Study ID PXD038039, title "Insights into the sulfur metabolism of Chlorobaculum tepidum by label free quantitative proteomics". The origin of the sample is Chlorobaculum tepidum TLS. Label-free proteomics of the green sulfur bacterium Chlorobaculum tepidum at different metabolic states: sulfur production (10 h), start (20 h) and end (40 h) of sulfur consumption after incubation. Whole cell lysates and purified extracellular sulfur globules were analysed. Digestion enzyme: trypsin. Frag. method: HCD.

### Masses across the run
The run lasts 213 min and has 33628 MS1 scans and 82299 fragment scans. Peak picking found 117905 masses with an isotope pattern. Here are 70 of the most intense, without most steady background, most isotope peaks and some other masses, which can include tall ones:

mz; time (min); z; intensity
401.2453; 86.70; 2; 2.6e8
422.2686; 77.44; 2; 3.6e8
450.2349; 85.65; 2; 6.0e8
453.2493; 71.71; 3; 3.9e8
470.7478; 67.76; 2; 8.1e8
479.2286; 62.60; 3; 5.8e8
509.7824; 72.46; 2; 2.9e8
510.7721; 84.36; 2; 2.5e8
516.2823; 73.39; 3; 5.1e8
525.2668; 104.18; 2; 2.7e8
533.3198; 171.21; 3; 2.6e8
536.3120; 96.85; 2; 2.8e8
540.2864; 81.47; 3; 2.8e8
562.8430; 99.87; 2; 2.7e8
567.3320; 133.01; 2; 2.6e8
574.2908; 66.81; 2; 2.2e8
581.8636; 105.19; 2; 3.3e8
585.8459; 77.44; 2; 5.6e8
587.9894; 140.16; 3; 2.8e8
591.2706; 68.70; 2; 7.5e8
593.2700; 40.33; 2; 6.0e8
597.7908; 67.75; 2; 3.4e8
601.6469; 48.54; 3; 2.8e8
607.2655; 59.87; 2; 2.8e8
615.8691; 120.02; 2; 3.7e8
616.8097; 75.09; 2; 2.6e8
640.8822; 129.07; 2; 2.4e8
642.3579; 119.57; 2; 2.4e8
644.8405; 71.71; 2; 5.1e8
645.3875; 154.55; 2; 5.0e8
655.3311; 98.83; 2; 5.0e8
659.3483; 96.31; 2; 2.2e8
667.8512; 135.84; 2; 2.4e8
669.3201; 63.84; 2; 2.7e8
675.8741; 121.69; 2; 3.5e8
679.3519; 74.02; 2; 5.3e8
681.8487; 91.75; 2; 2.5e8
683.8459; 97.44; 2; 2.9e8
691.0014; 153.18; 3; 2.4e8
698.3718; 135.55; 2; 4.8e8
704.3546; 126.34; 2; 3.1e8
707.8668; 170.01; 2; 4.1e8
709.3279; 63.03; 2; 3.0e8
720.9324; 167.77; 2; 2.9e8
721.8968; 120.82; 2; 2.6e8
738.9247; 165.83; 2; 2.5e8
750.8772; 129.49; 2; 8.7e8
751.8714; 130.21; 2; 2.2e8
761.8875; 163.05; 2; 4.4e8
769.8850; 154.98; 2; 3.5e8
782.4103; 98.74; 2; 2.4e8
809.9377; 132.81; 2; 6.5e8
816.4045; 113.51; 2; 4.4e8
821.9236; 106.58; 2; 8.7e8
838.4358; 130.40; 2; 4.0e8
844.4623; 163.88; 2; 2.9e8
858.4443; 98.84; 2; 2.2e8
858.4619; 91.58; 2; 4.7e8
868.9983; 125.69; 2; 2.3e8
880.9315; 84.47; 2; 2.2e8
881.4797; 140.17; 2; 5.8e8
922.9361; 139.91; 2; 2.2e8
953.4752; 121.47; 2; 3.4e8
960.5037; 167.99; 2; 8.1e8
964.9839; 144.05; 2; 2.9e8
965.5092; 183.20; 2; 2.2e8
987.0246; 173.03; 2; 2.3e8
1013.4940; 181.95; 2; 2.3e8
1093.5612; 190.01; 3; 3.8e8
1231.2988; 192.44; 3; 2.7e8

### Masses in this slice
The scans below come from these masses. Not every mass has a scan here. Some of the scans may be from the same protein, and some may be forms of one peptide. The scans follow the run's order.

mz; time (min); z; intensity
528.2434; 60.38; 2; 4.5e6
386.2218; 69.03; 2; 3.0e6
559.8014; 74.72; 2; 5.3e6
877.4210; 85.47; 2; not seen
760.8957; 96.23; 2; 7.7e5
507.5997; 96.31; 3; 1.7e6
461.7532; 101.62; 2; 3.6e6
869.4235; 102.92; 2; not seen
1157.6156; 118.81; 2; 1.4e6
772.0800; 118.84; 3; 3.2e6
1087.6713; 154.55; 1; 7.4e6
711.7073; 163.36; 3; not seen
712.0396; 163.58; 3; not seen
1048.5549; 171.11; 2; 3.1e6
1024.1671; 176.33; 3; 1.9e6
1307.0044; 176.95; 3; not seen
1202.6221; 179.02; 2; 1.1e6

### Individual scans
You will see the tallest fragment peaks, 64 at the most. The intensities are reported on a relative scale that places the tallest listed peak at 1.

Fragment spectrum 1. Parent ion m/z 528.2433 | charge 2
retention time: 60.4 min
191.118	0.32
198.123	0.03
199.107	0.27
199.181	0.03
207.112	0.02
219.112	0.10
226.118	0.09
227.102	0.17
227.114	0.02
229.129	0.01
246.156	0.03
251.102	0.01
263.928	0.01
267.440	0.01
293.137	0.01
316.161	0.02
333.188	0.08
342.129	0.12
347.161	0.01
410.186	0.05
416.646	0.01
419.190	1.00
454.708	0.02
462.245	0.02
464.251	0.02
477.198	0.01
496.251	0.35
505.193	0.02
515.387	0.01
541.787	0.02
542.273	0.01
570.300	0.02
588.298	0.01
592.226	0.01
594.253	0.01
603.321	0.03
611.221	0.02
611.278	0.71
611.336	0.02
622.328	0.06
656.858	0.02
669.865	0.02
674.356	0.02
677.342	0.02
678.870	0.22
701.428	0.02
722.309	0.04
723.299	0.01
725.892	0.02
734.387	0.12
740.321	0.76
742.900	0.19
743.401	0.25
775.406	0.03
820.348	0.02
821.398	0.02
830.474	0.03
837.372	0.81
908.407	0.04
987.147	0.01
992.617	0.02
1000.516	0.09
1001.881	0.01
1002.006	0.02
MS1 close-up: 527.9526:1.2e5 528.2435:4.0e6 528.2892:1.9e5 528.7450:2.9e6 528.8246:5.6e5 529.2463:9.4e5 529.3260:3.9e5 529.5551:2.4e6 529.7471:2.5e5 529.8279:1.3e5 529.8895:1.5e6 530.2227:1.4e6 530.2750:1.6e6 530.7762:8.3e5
Peptide matches:
  FAPEDYSAR (almost certain)
From: SbsA Ig-like domain-containing protein (CT2013, Q8KAY5)
Assigned peaks: 191.12 -> a2, 199.11 -> internal PE-CO, 219.11 -> b2, 227.10 -> internal PE, 229.13 -> y2-NH3, 246.16 -> y2, 251.10 -> internal YS, 333.19 -> y3, 342.13 -> internal PED, 410.19 -> y7-H2O^2, 419.19 -> y7^2, 454.71 -> y8^2, 496.25 -> y4, 505.19 -> internal PEDY, 592.23 -> internal PEDYS, 594.25 -> y5-NH3, 611.28 -> y5, 722.31 -> y6-H2O, 723.30 -> b6, 740.32 -> y6, 820.35 -> y7-NH3, 837.37 -> y7, 908.41 -> y8

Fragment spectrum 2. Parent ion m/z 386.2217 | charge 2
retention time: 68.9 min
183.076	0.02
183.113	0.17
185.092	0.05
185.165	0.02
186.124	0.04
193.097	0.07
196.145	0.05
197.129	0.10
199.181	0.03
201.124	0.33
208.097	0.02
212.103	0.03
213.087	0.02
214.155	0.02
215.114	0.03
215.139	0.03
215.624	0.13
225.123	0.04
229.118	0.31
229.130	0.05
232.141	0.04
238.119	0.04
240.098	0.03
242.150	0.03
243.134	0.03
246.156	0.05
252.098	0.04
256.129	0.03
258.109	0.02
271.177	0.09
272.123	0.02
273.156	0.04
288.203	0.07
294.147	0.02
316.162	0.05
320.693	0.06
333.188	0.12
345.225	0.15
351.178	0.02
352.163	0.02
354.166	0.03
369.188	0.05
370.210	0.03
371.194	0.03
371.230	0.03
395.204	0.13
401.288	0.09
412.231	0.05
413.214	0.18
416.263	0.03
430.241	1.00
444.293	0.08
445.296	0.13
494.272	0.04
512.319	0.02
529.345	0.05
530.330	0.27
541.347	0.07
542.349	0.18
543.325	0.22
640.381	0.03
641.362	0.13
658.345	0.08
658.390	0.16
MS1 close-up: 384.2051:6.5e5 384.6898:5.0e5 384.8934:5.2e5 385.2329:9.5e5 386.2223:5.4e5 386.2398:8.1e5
Peptide matches:
  LDIPSAR (almost certain)
From: SbsA Ig-like domain-containing protein (CT2013, Q8KAY5)
Assigned peaks: 185.09 -> internal PS, 201.12 -> a2, 215.62 -> y4^2, 229.12 -> b2, 229.13 -> y2-NH3, 238.12 -> internal PSA-H2O, 246.16 -> y2, 256.13 -> internal PSA, 316.16 -> y3-NH3, 333.19 -> y3, 412.23 -> y4-H2O, 413.21 -> y4-NH3, 430.24 -> y4, 543.33 -> y5

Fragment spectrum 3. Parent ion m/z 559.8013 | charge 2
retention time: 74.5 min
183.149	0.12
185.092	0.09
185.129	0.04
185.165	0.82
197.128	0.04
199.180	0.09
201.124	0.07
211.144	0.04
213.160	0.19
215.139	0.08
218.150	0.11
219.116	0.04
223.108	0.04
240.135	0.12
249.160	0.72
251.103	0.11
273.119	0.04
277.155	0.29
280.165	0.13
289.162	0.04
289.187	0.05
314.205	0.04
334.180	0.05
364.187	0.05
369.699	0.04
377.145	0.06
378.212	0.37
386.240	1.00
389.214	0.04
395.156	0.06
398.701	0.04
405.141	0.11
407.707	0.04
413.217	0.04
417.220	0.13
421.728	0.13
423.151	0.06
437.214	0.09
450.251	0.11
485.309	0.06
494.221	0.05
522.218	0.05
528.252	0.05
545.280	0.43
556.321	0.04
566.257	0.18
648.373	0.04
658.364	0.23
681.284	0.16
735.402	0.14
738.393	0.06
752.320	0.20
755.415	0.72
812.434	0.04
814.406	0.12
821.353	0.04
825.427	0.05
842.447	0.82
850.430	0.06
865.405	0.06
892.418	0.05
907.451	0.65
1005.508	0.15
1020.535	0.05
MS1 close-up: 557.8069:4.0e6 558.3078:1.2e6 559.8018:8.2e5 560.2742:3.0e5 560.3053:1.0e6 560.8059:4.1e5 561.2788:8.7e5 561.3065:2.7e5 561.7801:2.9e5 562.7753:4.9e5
Peptide matches:
  LYSPLQQNR (almost certain)
From: SbsA Ig-like domain-containing protein (CT2013, Q8KAY5)
Assigned peaks: 183.15 -> internal PL-CO, 185.09 -> internal SP, 211.14 -> internal PL, 223.11 -> internal YS-CO, 249.16 -> a2, 251.10 -> internal YS, 277.16 -> b2, 289.16 -> y2, 364.19 -> b3, 369.70 -> y6-NH3^2, 378.21 -> y6^2, 413.22 -> y7-NH3^2, 417.22 -> y3, 421.73 -> y7^2, 528.25 -> y4-NH3, 545.28 -> y4, 658.36 -> y5, 738.39 -> y6-NH3, 755.42 -> y6, 812.43 -> b7-H2O, 825.43 -> y7-NH3, 842.45 -> y7, 1005.51 -> y8
Probable co-eluting peptide: VIGDSYVPAAK, 2+, precursor 560.31. Ions: 213.16 -> b2, 218.15 -> y2, 289.19 -> y3, 386.24 -> y4, 485.31 -> y5, 648.37 -> y6, 735.40 -> y7, 850.43 -> y8, 907.45 -> y9, 1020.54 -> y10

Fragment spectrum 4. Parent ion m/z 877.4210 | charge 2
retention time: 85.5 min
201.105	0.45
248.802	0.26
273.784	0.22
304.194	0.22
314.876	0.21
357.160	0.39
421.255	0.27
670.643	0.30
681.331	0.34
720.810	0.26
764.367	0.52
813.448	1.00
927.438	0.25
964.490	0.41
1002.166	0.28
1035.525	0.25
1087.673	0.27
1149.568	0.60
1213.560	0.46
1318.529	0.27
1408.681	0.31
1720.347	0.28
Peptide matches:
  LAPMQNATVM[Oxidation]AYNASR (about even)
From: SbsA Ig-like domain-containing protein (CT2013, Q8KAY5), if the peptide is right
Assigned peaks: 681.33 -> y6, 764.37 -> y7-CH4SO, 927.44 -> y8, 964.49 -> y9-CH4SO, 1035.53 -> y10-CH4SO, 1149.57 -> y11-CH4SO, 1213.56 -> y11

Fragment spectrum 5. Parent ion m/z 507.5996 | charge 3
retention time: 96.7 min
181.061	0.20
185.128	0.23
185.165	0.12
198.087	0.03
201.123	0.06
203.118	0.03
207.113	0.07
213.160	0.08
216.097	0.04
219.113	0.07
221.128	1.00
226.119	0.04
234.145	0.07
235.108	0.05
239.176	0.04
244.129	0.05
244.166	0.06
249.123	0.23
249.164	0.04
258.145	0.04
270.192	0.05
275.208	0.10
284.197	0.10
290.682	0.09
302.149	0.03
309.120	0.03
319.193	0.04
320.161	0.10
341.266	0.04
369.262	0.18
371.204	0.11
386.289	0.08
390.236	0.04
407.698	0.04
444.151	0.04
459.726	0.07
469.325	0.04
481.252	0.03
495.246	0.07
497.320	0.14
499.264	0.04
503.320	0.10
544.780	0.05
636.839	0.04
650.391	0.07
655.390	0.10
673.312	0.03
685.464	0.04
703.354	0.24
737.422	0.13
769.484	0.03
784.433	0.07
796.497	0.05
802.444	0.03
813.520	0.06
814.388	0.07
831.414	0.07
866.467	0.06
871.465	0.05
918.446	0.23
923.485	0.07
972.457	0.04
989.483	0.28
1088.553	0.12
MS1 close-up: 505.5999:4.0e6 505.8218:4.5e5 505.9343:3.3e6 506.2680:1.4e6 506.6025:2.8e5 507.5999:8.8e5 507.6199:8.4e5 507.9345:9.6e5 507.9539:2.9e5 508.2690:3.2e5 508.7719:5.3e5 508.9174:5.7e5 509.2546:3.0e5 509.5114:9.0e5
Peptide matches:
  TFAIVASQGFQHSK (almost certain)
From: SbsA Ig-like domain-containing protein (CT2013, Q8KAY5)
Assigned peaks: 185.13 -> internal AI, 185.17 -> internal IV-CO, 198.09 -> internal SQ-H2O, 213.16 -> internal IV, 216.10 -> internal SQ, 219.11 -> internal FA, 221.13 -> a2, 234.15 -> y2, 249.12 -> b2, 258.15 -> internal VAS, 284.20 -> internal AIV, 302.15 -> b3-H2O, 320.16 -> b3, 371.20 -> y3, 407.70 -> y7-NH3^2, 459.73 -> y8^2, 481.25 -> y4-H2O, 495.25 -> y9^2, 499.26 -> y4, 544.78 -> y10^2, 636.84 -> y12^2, 703.35 -> y6, 814.39 -> y7-NH3, 831.41 -> y7, 918.45 -> y8, 972.46 -> y9-NH3, 989.48 -> y9, 1088.55 -> y10

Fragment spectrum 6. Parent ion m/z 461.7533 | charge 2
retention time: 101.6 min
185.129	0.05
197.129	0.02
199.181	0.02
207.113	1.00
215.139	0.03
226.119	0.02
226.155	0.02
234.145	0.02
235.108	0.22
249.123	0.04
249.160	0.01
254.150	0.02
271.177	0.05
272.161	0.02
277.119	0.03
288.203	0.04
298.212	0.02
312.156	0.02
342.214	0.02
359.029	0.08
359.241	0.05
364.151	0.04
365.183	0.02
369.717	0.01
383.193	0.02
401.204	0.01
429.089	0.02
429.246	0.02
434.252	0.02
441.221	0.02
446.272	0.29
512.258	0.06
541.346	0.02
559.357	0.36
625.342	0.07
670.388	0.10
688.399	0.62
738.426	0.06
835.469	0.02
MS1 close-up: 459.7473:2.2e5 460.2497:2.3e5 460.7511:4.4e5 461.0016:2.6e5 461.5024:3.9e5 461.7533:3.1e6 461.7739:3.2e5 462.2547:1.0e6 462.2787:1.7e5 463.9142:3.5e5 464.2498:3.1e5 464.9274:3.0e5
Peptide matches:
  SFELSAIR (almost certain)
From: SbsA Ig-like domain-containing protein (CT2013, Q8KAY5)
Assigned peaks: 185.13 -> internal AI, 207.11 -> a2, 235.11 -> b2, 249.12 -> internal FE-CO, 254.15 -> internal LSA-H2O, 271.18 -> y2-NH3, 272.16 -> internal LSA, 277.12 -> internal FE, 288.20 -> y2, 342.21 -> y3-NH3, 359.24 -> y3, 364.15 -> b3, 401.20 -> internal ELSA, 429.25 -> y4-NH3, 446.27 -> y4, 541.35 -> y5-H2O, 559.36 -> y5, 670.39 -> y6-H2O, 688.40 -> y6, 835.47 -> y7

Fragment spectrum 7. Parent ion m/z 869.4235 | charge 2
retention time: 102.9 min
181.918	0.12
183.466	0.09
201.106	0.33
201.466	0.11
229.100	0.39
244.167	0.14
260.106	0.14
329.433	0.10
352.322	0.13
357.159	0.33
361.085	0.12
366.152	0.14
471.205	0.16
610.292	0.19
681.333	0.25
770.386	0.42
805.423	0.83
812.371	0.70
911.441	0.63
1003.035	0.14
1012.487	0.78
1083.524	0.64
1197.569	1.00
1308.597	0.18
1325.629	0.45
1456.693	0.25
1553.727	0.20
Peptide matches:
  LAPMQNATVMAYNASR (almost certain)
From: SbsA Ig-like domain-containing protein (CT2013, Q8KAY5)
Assigned peaks: 201.11 -> internal PM-CO, 229.10 -> internal PM, 260.11 -> internal MQ, 357.16 -> internal PMQ, 366.15 -> internal MAY, 471.21 -> internal PMQN, 610.29 -> y5, 681.33 -> y6, 812.37 -> y7, 911.44 -> y8, 1012.49 -> y9, 1083.52 -> y10, 1197.57 -> y11, 1308.60 -> y12-NH3, 1325.63 -> y12, 1553.73 -> y14

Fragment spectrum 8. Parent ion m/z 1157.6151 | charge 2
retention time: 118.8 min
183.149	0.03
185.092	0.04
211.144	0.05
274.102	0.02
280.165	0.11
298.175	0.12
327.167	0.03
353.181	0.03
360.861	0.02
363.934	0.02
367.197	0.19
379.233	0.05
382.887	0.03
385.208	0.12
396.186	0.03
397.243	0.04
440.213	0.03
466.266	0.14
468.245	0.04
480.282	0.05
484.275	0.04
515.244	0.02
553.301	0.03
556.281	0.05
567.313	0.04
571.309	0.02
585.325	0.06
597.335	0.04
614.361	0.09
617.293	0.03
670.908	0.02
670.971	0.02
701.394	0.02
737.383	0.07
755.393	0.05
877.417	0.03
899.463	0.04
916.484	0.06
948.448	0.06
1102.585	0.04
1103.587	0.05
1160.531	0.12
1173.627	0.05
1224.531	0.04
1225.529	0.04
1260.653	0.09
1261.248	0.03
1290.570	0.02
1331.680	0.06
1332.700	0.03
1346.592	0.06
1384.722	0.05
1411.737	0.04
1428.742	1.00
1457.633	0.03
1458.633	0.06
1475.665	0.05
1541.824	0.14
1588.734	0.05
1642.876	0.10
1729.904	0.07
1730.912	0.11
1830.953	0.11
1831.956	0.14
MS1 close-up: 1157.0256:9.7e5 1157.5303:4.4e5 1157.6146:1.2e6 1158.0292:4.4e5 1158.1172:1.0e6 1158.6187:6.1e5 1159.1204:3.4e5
Peptide matches:
  SPLSVTSTLPASASVNTSPQTIR (almost certain)
From: SbsA Ig-like domain-containing protein (CT2013, Q8KAY5)
Assigned peaks: 183.15 -> internal PL-CO, 185.09 -> b2, 211.14 -> internal PL, 280.17 -> b3-H2O, 298.18 -> b3, 327.17 -> internal PQT, 367.20 -> b4-H2O, 385.21 -> b4, 397.24 -> internal PLSV, 466.27 -> b5-H2O, 484.28 -> b5, 567.31 -> b6-H2O, 585.33 -> b6, 597.34 -> y5-NH3, 614.36 -> y5, 701.39 -> y6, 755.39 -> b8-H2O, 899.46 -> y8-NH3, 916.48 -> y8, 1102.59 -> y10, 1103.59 -> y10 M+1, 1173.63 -> y11, 1260.65 -> y12, 1331.68 -> y13, 1428.74 -> y14, 1541.82 -> y15, 1642.88 -> y16, 1729.90 -> y17, 1730.91 -> y17 M+1, 1830.95 -> y18, 1831.96 -> y18 M+1

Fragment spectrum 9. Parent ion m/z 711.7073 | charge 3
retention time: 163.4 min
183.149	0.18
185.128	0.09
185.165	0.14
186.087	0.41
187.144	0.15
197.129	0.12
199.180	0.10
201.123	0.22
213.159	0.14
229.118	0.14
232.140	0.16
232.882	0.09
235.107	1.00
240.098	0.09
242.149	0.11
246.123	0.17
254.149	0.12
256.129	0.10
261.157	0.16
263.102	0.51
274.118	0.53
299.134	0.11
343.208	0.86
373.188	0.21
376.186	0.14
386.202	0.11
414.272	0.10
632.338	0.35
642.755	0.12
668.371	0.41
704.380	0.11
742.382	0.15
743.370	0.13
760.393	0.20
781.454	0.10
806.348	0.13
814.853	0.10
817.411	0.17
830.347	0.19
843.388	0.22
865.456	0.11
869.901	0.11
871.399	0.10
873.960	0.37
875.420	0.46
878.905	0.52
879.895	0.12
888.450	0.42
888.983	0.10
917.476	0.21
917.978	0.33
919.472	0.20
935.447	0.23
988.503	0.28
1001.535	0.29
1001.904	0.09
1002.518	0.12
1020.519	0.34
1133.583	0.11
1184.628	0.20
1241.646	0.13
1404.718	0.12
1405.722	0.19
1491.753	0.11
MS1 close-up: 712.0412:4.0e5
Peptide matches:
  SWVLAFSTGPVIDQGTIEGR (almost certain)
From: SbsA Ig-like domain-containing protein (CT2013, Q8KAY5)
Assigned peaks: 232.14 -> y2, 246.12 -> a2, 254.15 -> internal GPV, 256.13 -> internal TGP, 274.12 -> b2, 373.19 -> b3, 632.34 -> y6, 704.38 -> b6, 742.38 -> y7-H2O, 743.37 -> y7-NH3, 760.39 -> y7, 875.42 -> y8, 988.50 -> y9, 1184.63 -> y11, 1241.65 -> y12
Probable co-eluting peptide: KAM[Oxidation]LEDIAILTGGTVISEEK, 3+, precursor 712.05. Ions: 817.41 -> b7, 888.45 -> b8, 919.47 -> y9, 1001.54 -> b9, 1020.52 -> y10

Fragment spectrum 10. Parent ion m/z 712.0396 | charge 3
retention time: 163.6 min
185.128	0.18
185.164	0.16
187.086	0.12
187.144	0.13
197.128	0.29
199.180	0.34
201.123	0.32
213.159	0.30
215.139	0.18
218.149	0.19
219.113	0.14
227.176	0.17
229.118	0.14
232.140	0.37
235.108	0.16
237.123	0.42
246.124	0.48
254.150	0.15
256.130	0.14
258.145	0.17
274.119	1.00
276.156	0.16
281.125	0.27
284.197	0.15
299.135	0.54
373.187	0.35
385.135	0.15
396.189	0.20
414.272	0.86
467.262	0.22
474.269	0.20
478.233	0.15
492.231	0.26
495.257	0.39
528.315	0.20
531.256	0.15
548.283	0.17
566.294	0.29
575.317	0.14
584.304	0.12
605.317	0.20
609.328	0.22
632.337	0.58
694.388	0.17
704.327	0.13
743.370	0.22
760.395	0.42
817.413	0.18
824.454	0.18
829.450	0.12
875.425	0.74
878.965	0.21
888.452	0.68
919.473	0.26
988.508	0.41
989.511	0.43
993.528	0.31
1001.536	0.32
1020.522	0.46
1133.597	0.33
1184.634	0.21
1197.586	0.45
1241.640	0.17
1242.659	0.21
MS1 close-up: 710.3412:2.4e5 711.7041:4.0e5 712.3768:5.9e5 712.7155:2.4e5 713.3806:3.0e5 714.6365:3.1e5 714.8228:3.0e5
Peptide matches:
  SWVLAFSTGPVIDQGTIEGR with an M+1 precursor (almost certain)
From: SbsA Ig-like domain-containing protein (CT2013, Q8KAY5)
Assigned peaks: 232.14 -> y2, 246.12 -> a2, 254.15 -> internal GPV, 256.13 -> internal TGP, 274.12 -> b2, 284.20 -> internal VLA, 373.19 -> b3, 474.27 -> y4, 575.32 -> y5, 584.30 -> y11-NH3^2, 632.34 -> y6, 743.37 -> y7-NH3, 760.40 -> y7, 875.43 -> y8, 988.51 -> y9, 989.51 -> y9 M+1, 1184.63 -> y11, 1241.64 -> y12

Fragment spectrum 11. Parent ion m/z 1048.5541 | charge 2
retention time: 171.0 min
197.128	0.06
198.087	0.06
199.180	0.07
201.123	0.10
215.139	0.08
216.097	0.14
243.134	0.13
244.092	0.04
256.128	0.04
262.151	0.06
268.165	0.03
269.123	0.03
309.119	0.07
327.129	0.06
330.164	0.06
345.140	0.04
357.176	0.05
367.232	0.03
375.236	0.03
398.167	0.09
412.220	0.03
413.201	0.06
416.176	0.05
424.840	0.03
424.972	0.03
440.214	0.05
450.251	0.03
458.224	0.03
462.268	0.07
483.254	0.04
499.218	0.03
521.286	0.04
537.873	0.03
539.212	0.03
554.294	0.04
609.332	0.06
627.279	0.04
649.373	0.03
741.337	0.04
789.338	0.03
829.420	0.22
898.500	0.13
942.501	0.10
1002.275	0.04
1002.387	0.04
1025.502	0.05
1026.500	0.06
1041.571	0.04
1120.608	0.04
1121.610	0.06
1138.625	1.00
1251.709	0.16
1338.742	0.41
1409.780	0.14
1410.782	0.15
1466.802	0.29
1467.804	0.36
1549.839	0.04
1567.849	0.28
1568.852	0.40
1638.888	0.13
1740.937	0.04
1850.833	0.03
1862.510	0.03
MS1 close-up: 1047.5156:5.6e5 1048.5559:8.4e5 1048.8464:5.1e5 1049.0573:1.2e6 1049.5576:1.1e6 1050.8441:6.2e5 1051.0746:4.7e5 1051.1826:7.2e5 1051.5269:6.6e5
Peptide matches:
  IENTATGASLPVLGYFSLSR (almost certain)
From: SbsA Ig-like domain-containing protein (CT2013, Q8KAY5)
Assigned peaks: 197.13 -> internal PV, 198.09 -> internal NT-H2O, 201.12 -> internal SL, 215.14 -> a2, 216.10 -> internal NT, 243.13 -> b2, 244.09 -> internal EN, 262.15 -> y2, 327.13 -> internal ENT-H2O, 345.14 -> internal ENT, 357.18 -> b3, 367.23 -> internal PVLG, 375.24 -> y3, 416.18 -> internal ENTA, 440.21 -> b4-H2O, 458.22 -> b4, 462.27 -> y4, 609.33 -> y5, 741.34 -> b8-NH3, 829.42 -> y7, 942.50 -> y8, 1041.57 -> y9, 1120.61 -> y10-H2O, 1138.63 -> y10, 1251.71 -> y11, 1338.74 -> y12, 1409.78 -> y13, 1410.78 -> y13 M+1, 1466.80 -> y14, 1467.80 -> y14 M+1, 1549.84 -> y15-H2O, 1567.85 -> y15, 1568.85 -> y15 M+1, 1638.89 -> y16

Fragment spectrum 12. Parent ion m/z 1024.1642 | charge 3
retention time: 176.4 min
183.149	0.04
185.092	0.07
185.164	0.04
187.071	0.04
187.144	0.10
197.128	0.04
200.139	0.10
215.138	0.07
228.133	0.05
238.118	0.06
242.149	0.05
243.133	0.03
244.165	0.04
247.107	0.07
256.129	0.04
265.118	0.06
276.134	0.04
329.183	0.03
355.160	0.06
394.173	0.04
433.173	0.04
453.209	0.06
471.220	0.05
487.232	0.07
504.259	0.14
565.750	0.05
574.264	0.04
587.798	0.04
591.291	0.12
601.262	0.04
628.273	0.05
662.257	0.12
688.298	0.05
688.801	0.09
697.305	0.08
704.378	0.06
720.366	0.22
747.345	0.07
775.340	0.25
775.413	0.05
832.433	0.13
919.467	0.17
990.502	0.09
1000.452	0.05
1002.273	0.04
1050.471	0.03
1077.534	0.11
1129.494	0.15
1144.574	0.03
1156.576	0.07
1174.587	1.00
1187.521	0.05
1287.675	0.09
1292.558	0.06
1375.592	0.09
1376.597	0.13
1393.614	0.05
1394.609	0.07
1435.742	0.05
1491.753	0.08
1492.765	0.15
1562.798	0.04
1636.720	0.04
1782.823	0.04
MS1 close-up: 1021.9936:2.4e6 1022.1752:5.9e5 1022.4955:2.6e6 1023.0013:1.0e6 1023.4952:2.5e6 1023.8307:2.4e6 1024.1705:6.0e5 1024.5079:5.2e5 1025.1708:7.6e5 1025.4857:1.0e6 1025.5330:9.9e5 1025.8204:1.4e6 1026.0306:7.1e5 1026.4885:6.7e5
Peptide matches:
  FDFHDLPAGEYTIAGFIPSASGAISPMTR with an M+2 precursor (almost certain)
From: SbsA Ig-like domain-containing protein (CT2013, Q8KAY5)
Assigned peaks: 185.09 -> internal PS, 187.07 -> internal GE, 187.14 -> internal TI-CO, 197.13 -> internal TI-H2O, 215.14 -> internal TI, 238.12 -> internal PSA-H2O, 242.15 -> internal IAG, 247.11 -> internal YT-H2O, 256.13 -> internal PSA, 265.12 -> internal YT, 276.13 -> internal AGF, 329.18 -> internal SGAI, 355.16 -> internal PAGE, 471.22 -> internal PSASGA, 487.23 -> y4-NH3, 504.26 -> y4, 574.26 -> y5-NH3, 587.80 -> y12^2, 591.29 -> y5, 662.26 -> b5, 688.30 -> b12-H2O^2, 688.80 -> b12-H2O^2 M+1, 697.31 -> b12^2, 704.38 -> y6, 747.35 -> a6, 775.34 -> b6, 775.41 -> y7, 832.43 -> y8, 919.47 -> y9, 990.50 -> y10, 1000.45 -> b9, 1077.53 -> y11, 1129.49 -> b10, 1156.58 -> y12-H2O, 1174.59 -> y12, 1287.68 -> y13, 1292.56 -> b11, 1375.59 -> b12-H2O, 1376.60 -> b12-H2O M+1, 1393.61 -> b12, 1394.61 -> b12 M+1, 1491.75 -> y15, 1492.77 -> y15 M+1, 1562.80 -> y16

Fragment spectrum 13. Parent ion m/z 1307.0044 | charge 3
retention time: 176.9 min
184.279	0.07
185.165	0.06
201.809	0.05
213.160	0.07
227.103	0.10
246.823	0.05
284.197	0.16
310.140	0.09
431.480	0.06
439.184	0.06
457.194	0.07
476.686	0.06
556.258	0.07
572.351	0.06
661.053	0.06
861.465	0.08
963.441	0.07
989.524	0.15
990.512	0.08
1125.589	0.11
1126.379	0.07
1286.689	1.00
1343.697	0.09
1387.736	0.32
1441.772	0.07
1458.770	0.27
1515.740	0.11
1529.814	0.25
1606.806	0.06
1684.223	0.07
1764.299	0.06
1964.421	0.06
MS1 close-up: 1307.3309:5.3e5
Peptide matches:
  IVAITDNNGNLQFDPETEVFAVAATPTVQTGMAGVGLR with an M+2 precursor (highly likely)
From: SbsA Ig-like domain-containing protein (CT2013, Q8KAY5)
Assigned peaks: 185.17 -> a2, 213.16 -> b2, 227.10 -> internal PE, 284.20 -> b3, 457.19 -> internal PETE, 556.26 -> internal PETEV, 572.35 -> y6, 861.47 -> y9, 989.52 -> y10, 1125.59 -> b11, 1286.69 -> y13, 1387.74 -> y14, 1458.77 -> y15, 1515.74 -> b14, 1529.81 -> y16

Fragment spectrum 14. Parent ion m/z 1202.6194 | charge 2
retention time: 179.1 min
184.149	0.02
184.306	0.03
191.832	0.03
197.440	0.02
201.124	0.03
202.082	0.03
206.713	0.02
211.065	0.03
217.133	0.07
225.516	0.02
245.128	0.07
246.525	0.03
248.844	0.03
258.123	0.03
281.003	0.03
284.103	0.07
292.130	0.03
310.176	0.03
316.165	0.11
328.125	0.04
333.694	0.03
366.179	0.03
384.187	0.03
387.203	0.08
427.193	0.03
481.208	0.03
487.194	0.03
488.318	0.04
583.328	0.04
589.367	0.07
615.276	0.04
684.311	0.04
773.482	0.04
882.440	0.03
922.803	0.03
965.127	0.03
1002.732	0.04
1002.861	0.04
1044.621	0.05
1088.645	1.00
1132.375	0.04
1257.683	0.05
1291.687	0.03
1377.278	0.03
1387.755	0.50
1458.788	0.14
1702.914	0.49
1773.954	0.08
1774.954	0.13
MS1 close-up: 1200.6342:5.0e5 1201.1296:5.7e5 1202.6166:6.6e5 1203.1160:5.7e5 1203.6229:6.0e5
Peptide matches:
  WNSGSVAPFAPSDPFAALTITVR (highly likely)
From: SbsA Ig-like domain-containing protein (CT2013, Q8KAY5)
Assigned peaks: 201.12 -> internal TV, 202.08 -> internal NS, 217.13 -> internal PF-CO, 245.13 -> internal PF, 284.10 -> b2-NH3, 316.17 -> internal APF, 387.20 -> internal APFA, 488.32 -> y4, 589.37 -> y5, 615.28 -> internal PFAPSD, 684.31 -> b7-H2O, 773.48 -> y7, 1088.65 -> y10, 1387.76 -> y13, 1458.79 -> y14, 1702.91 -> y16, 1773.95 -> y17, 1774.95 -> y17 M+1

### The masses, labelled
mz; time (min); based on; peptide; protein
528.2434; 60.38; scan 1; FAPEDYSAR; SbsA Ig-like domain-containing protein (Q8KAY5)
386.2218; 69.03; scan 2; LDIPSAR; SbsA Ig-like domain-containing protein (Q8KAY5)
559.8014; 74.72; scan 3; LYSPLQQNR; SbsA Ig-like domain-containing protein (Q8KAY5)
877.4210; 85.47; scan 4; LAPMQNATVM[Oxidation]AYNASR (uncertain); SbsA Ig-like domain-containing protein (Q8KAY5), if the peptide is right
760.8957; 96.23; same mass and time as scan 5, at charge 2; TFAIVASQGFQHSK; SbsA Ig-like domain-containing protein (Q8KAY5)
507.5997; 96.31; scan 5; TFAIVASQGFQHSK; SbsA Ig-like domain-containing protein (Q8KAY5)
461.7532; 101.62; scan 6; SFELSAIR; SbsA Ig-like domain-containing protein (Q8KAY5)
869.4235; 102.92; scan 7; LAPMQNATVMAYNASR; SbsA Ig-like domain-containing protein (Q8KAY5)
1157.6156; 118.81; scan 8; SPLSVTSTLPASASVNTSPQTIR; SbsA Ig-like domain-containing protein (Q8KAY5)
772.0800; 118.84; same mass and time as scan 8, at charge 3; SPLSVTSTLPASASVNTSPQTIR; SbsA Ig-like domain-containing protein (Q8KAY5)
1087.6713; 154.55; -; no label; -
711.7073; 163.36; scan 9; SWVLAFSTGPVIDQGTIEGR; SbsA Ig-like domain-containing protein (Q8KAY5)
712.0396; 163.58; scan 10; SWVLAFSTGPVIDQGTIEGR with an M+1 precursor; SbsA Ig-like domain-containing protein (Q8KAY5)
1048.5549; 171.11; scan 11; IENTATGASLPVLGYFSLSR; SbsA Ig-like domain-containing protein (Q8KAY5)
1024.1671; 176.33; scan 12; FDFHDLPAGEYTIAGFIPSASGAISPMTR with an M+2 precursor; SbsA Ig-like domain-containing protein (Q8KAY5)
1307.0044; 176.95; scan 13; IVAITDNNGNLQFDPETEVFAVAATPTVQTGMAGVGLR with an M+2 precursor; SbsA Ig-like domain-containing protein (Q8KAY5)
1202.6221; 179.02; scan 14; WNSGSVAPFAPSDPFAALTITVR; SbsA Ig-like domain-containing protein (Q8KAY5)

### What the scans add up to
- Scans 1, 2, 3, 5, 6, 7, 8, 9, 10, 11, 12, 13 and 14: 12 peptides of SbsA Ig-like domain-containing protein (CT2013, Q8KAY5). These scans cover residues 36-58, 96-104, 126-145, 151-166, 199-245, 270-297, 414-427, 504-555 and 565-571 of its 584 residues. Scan 4 may belong here too.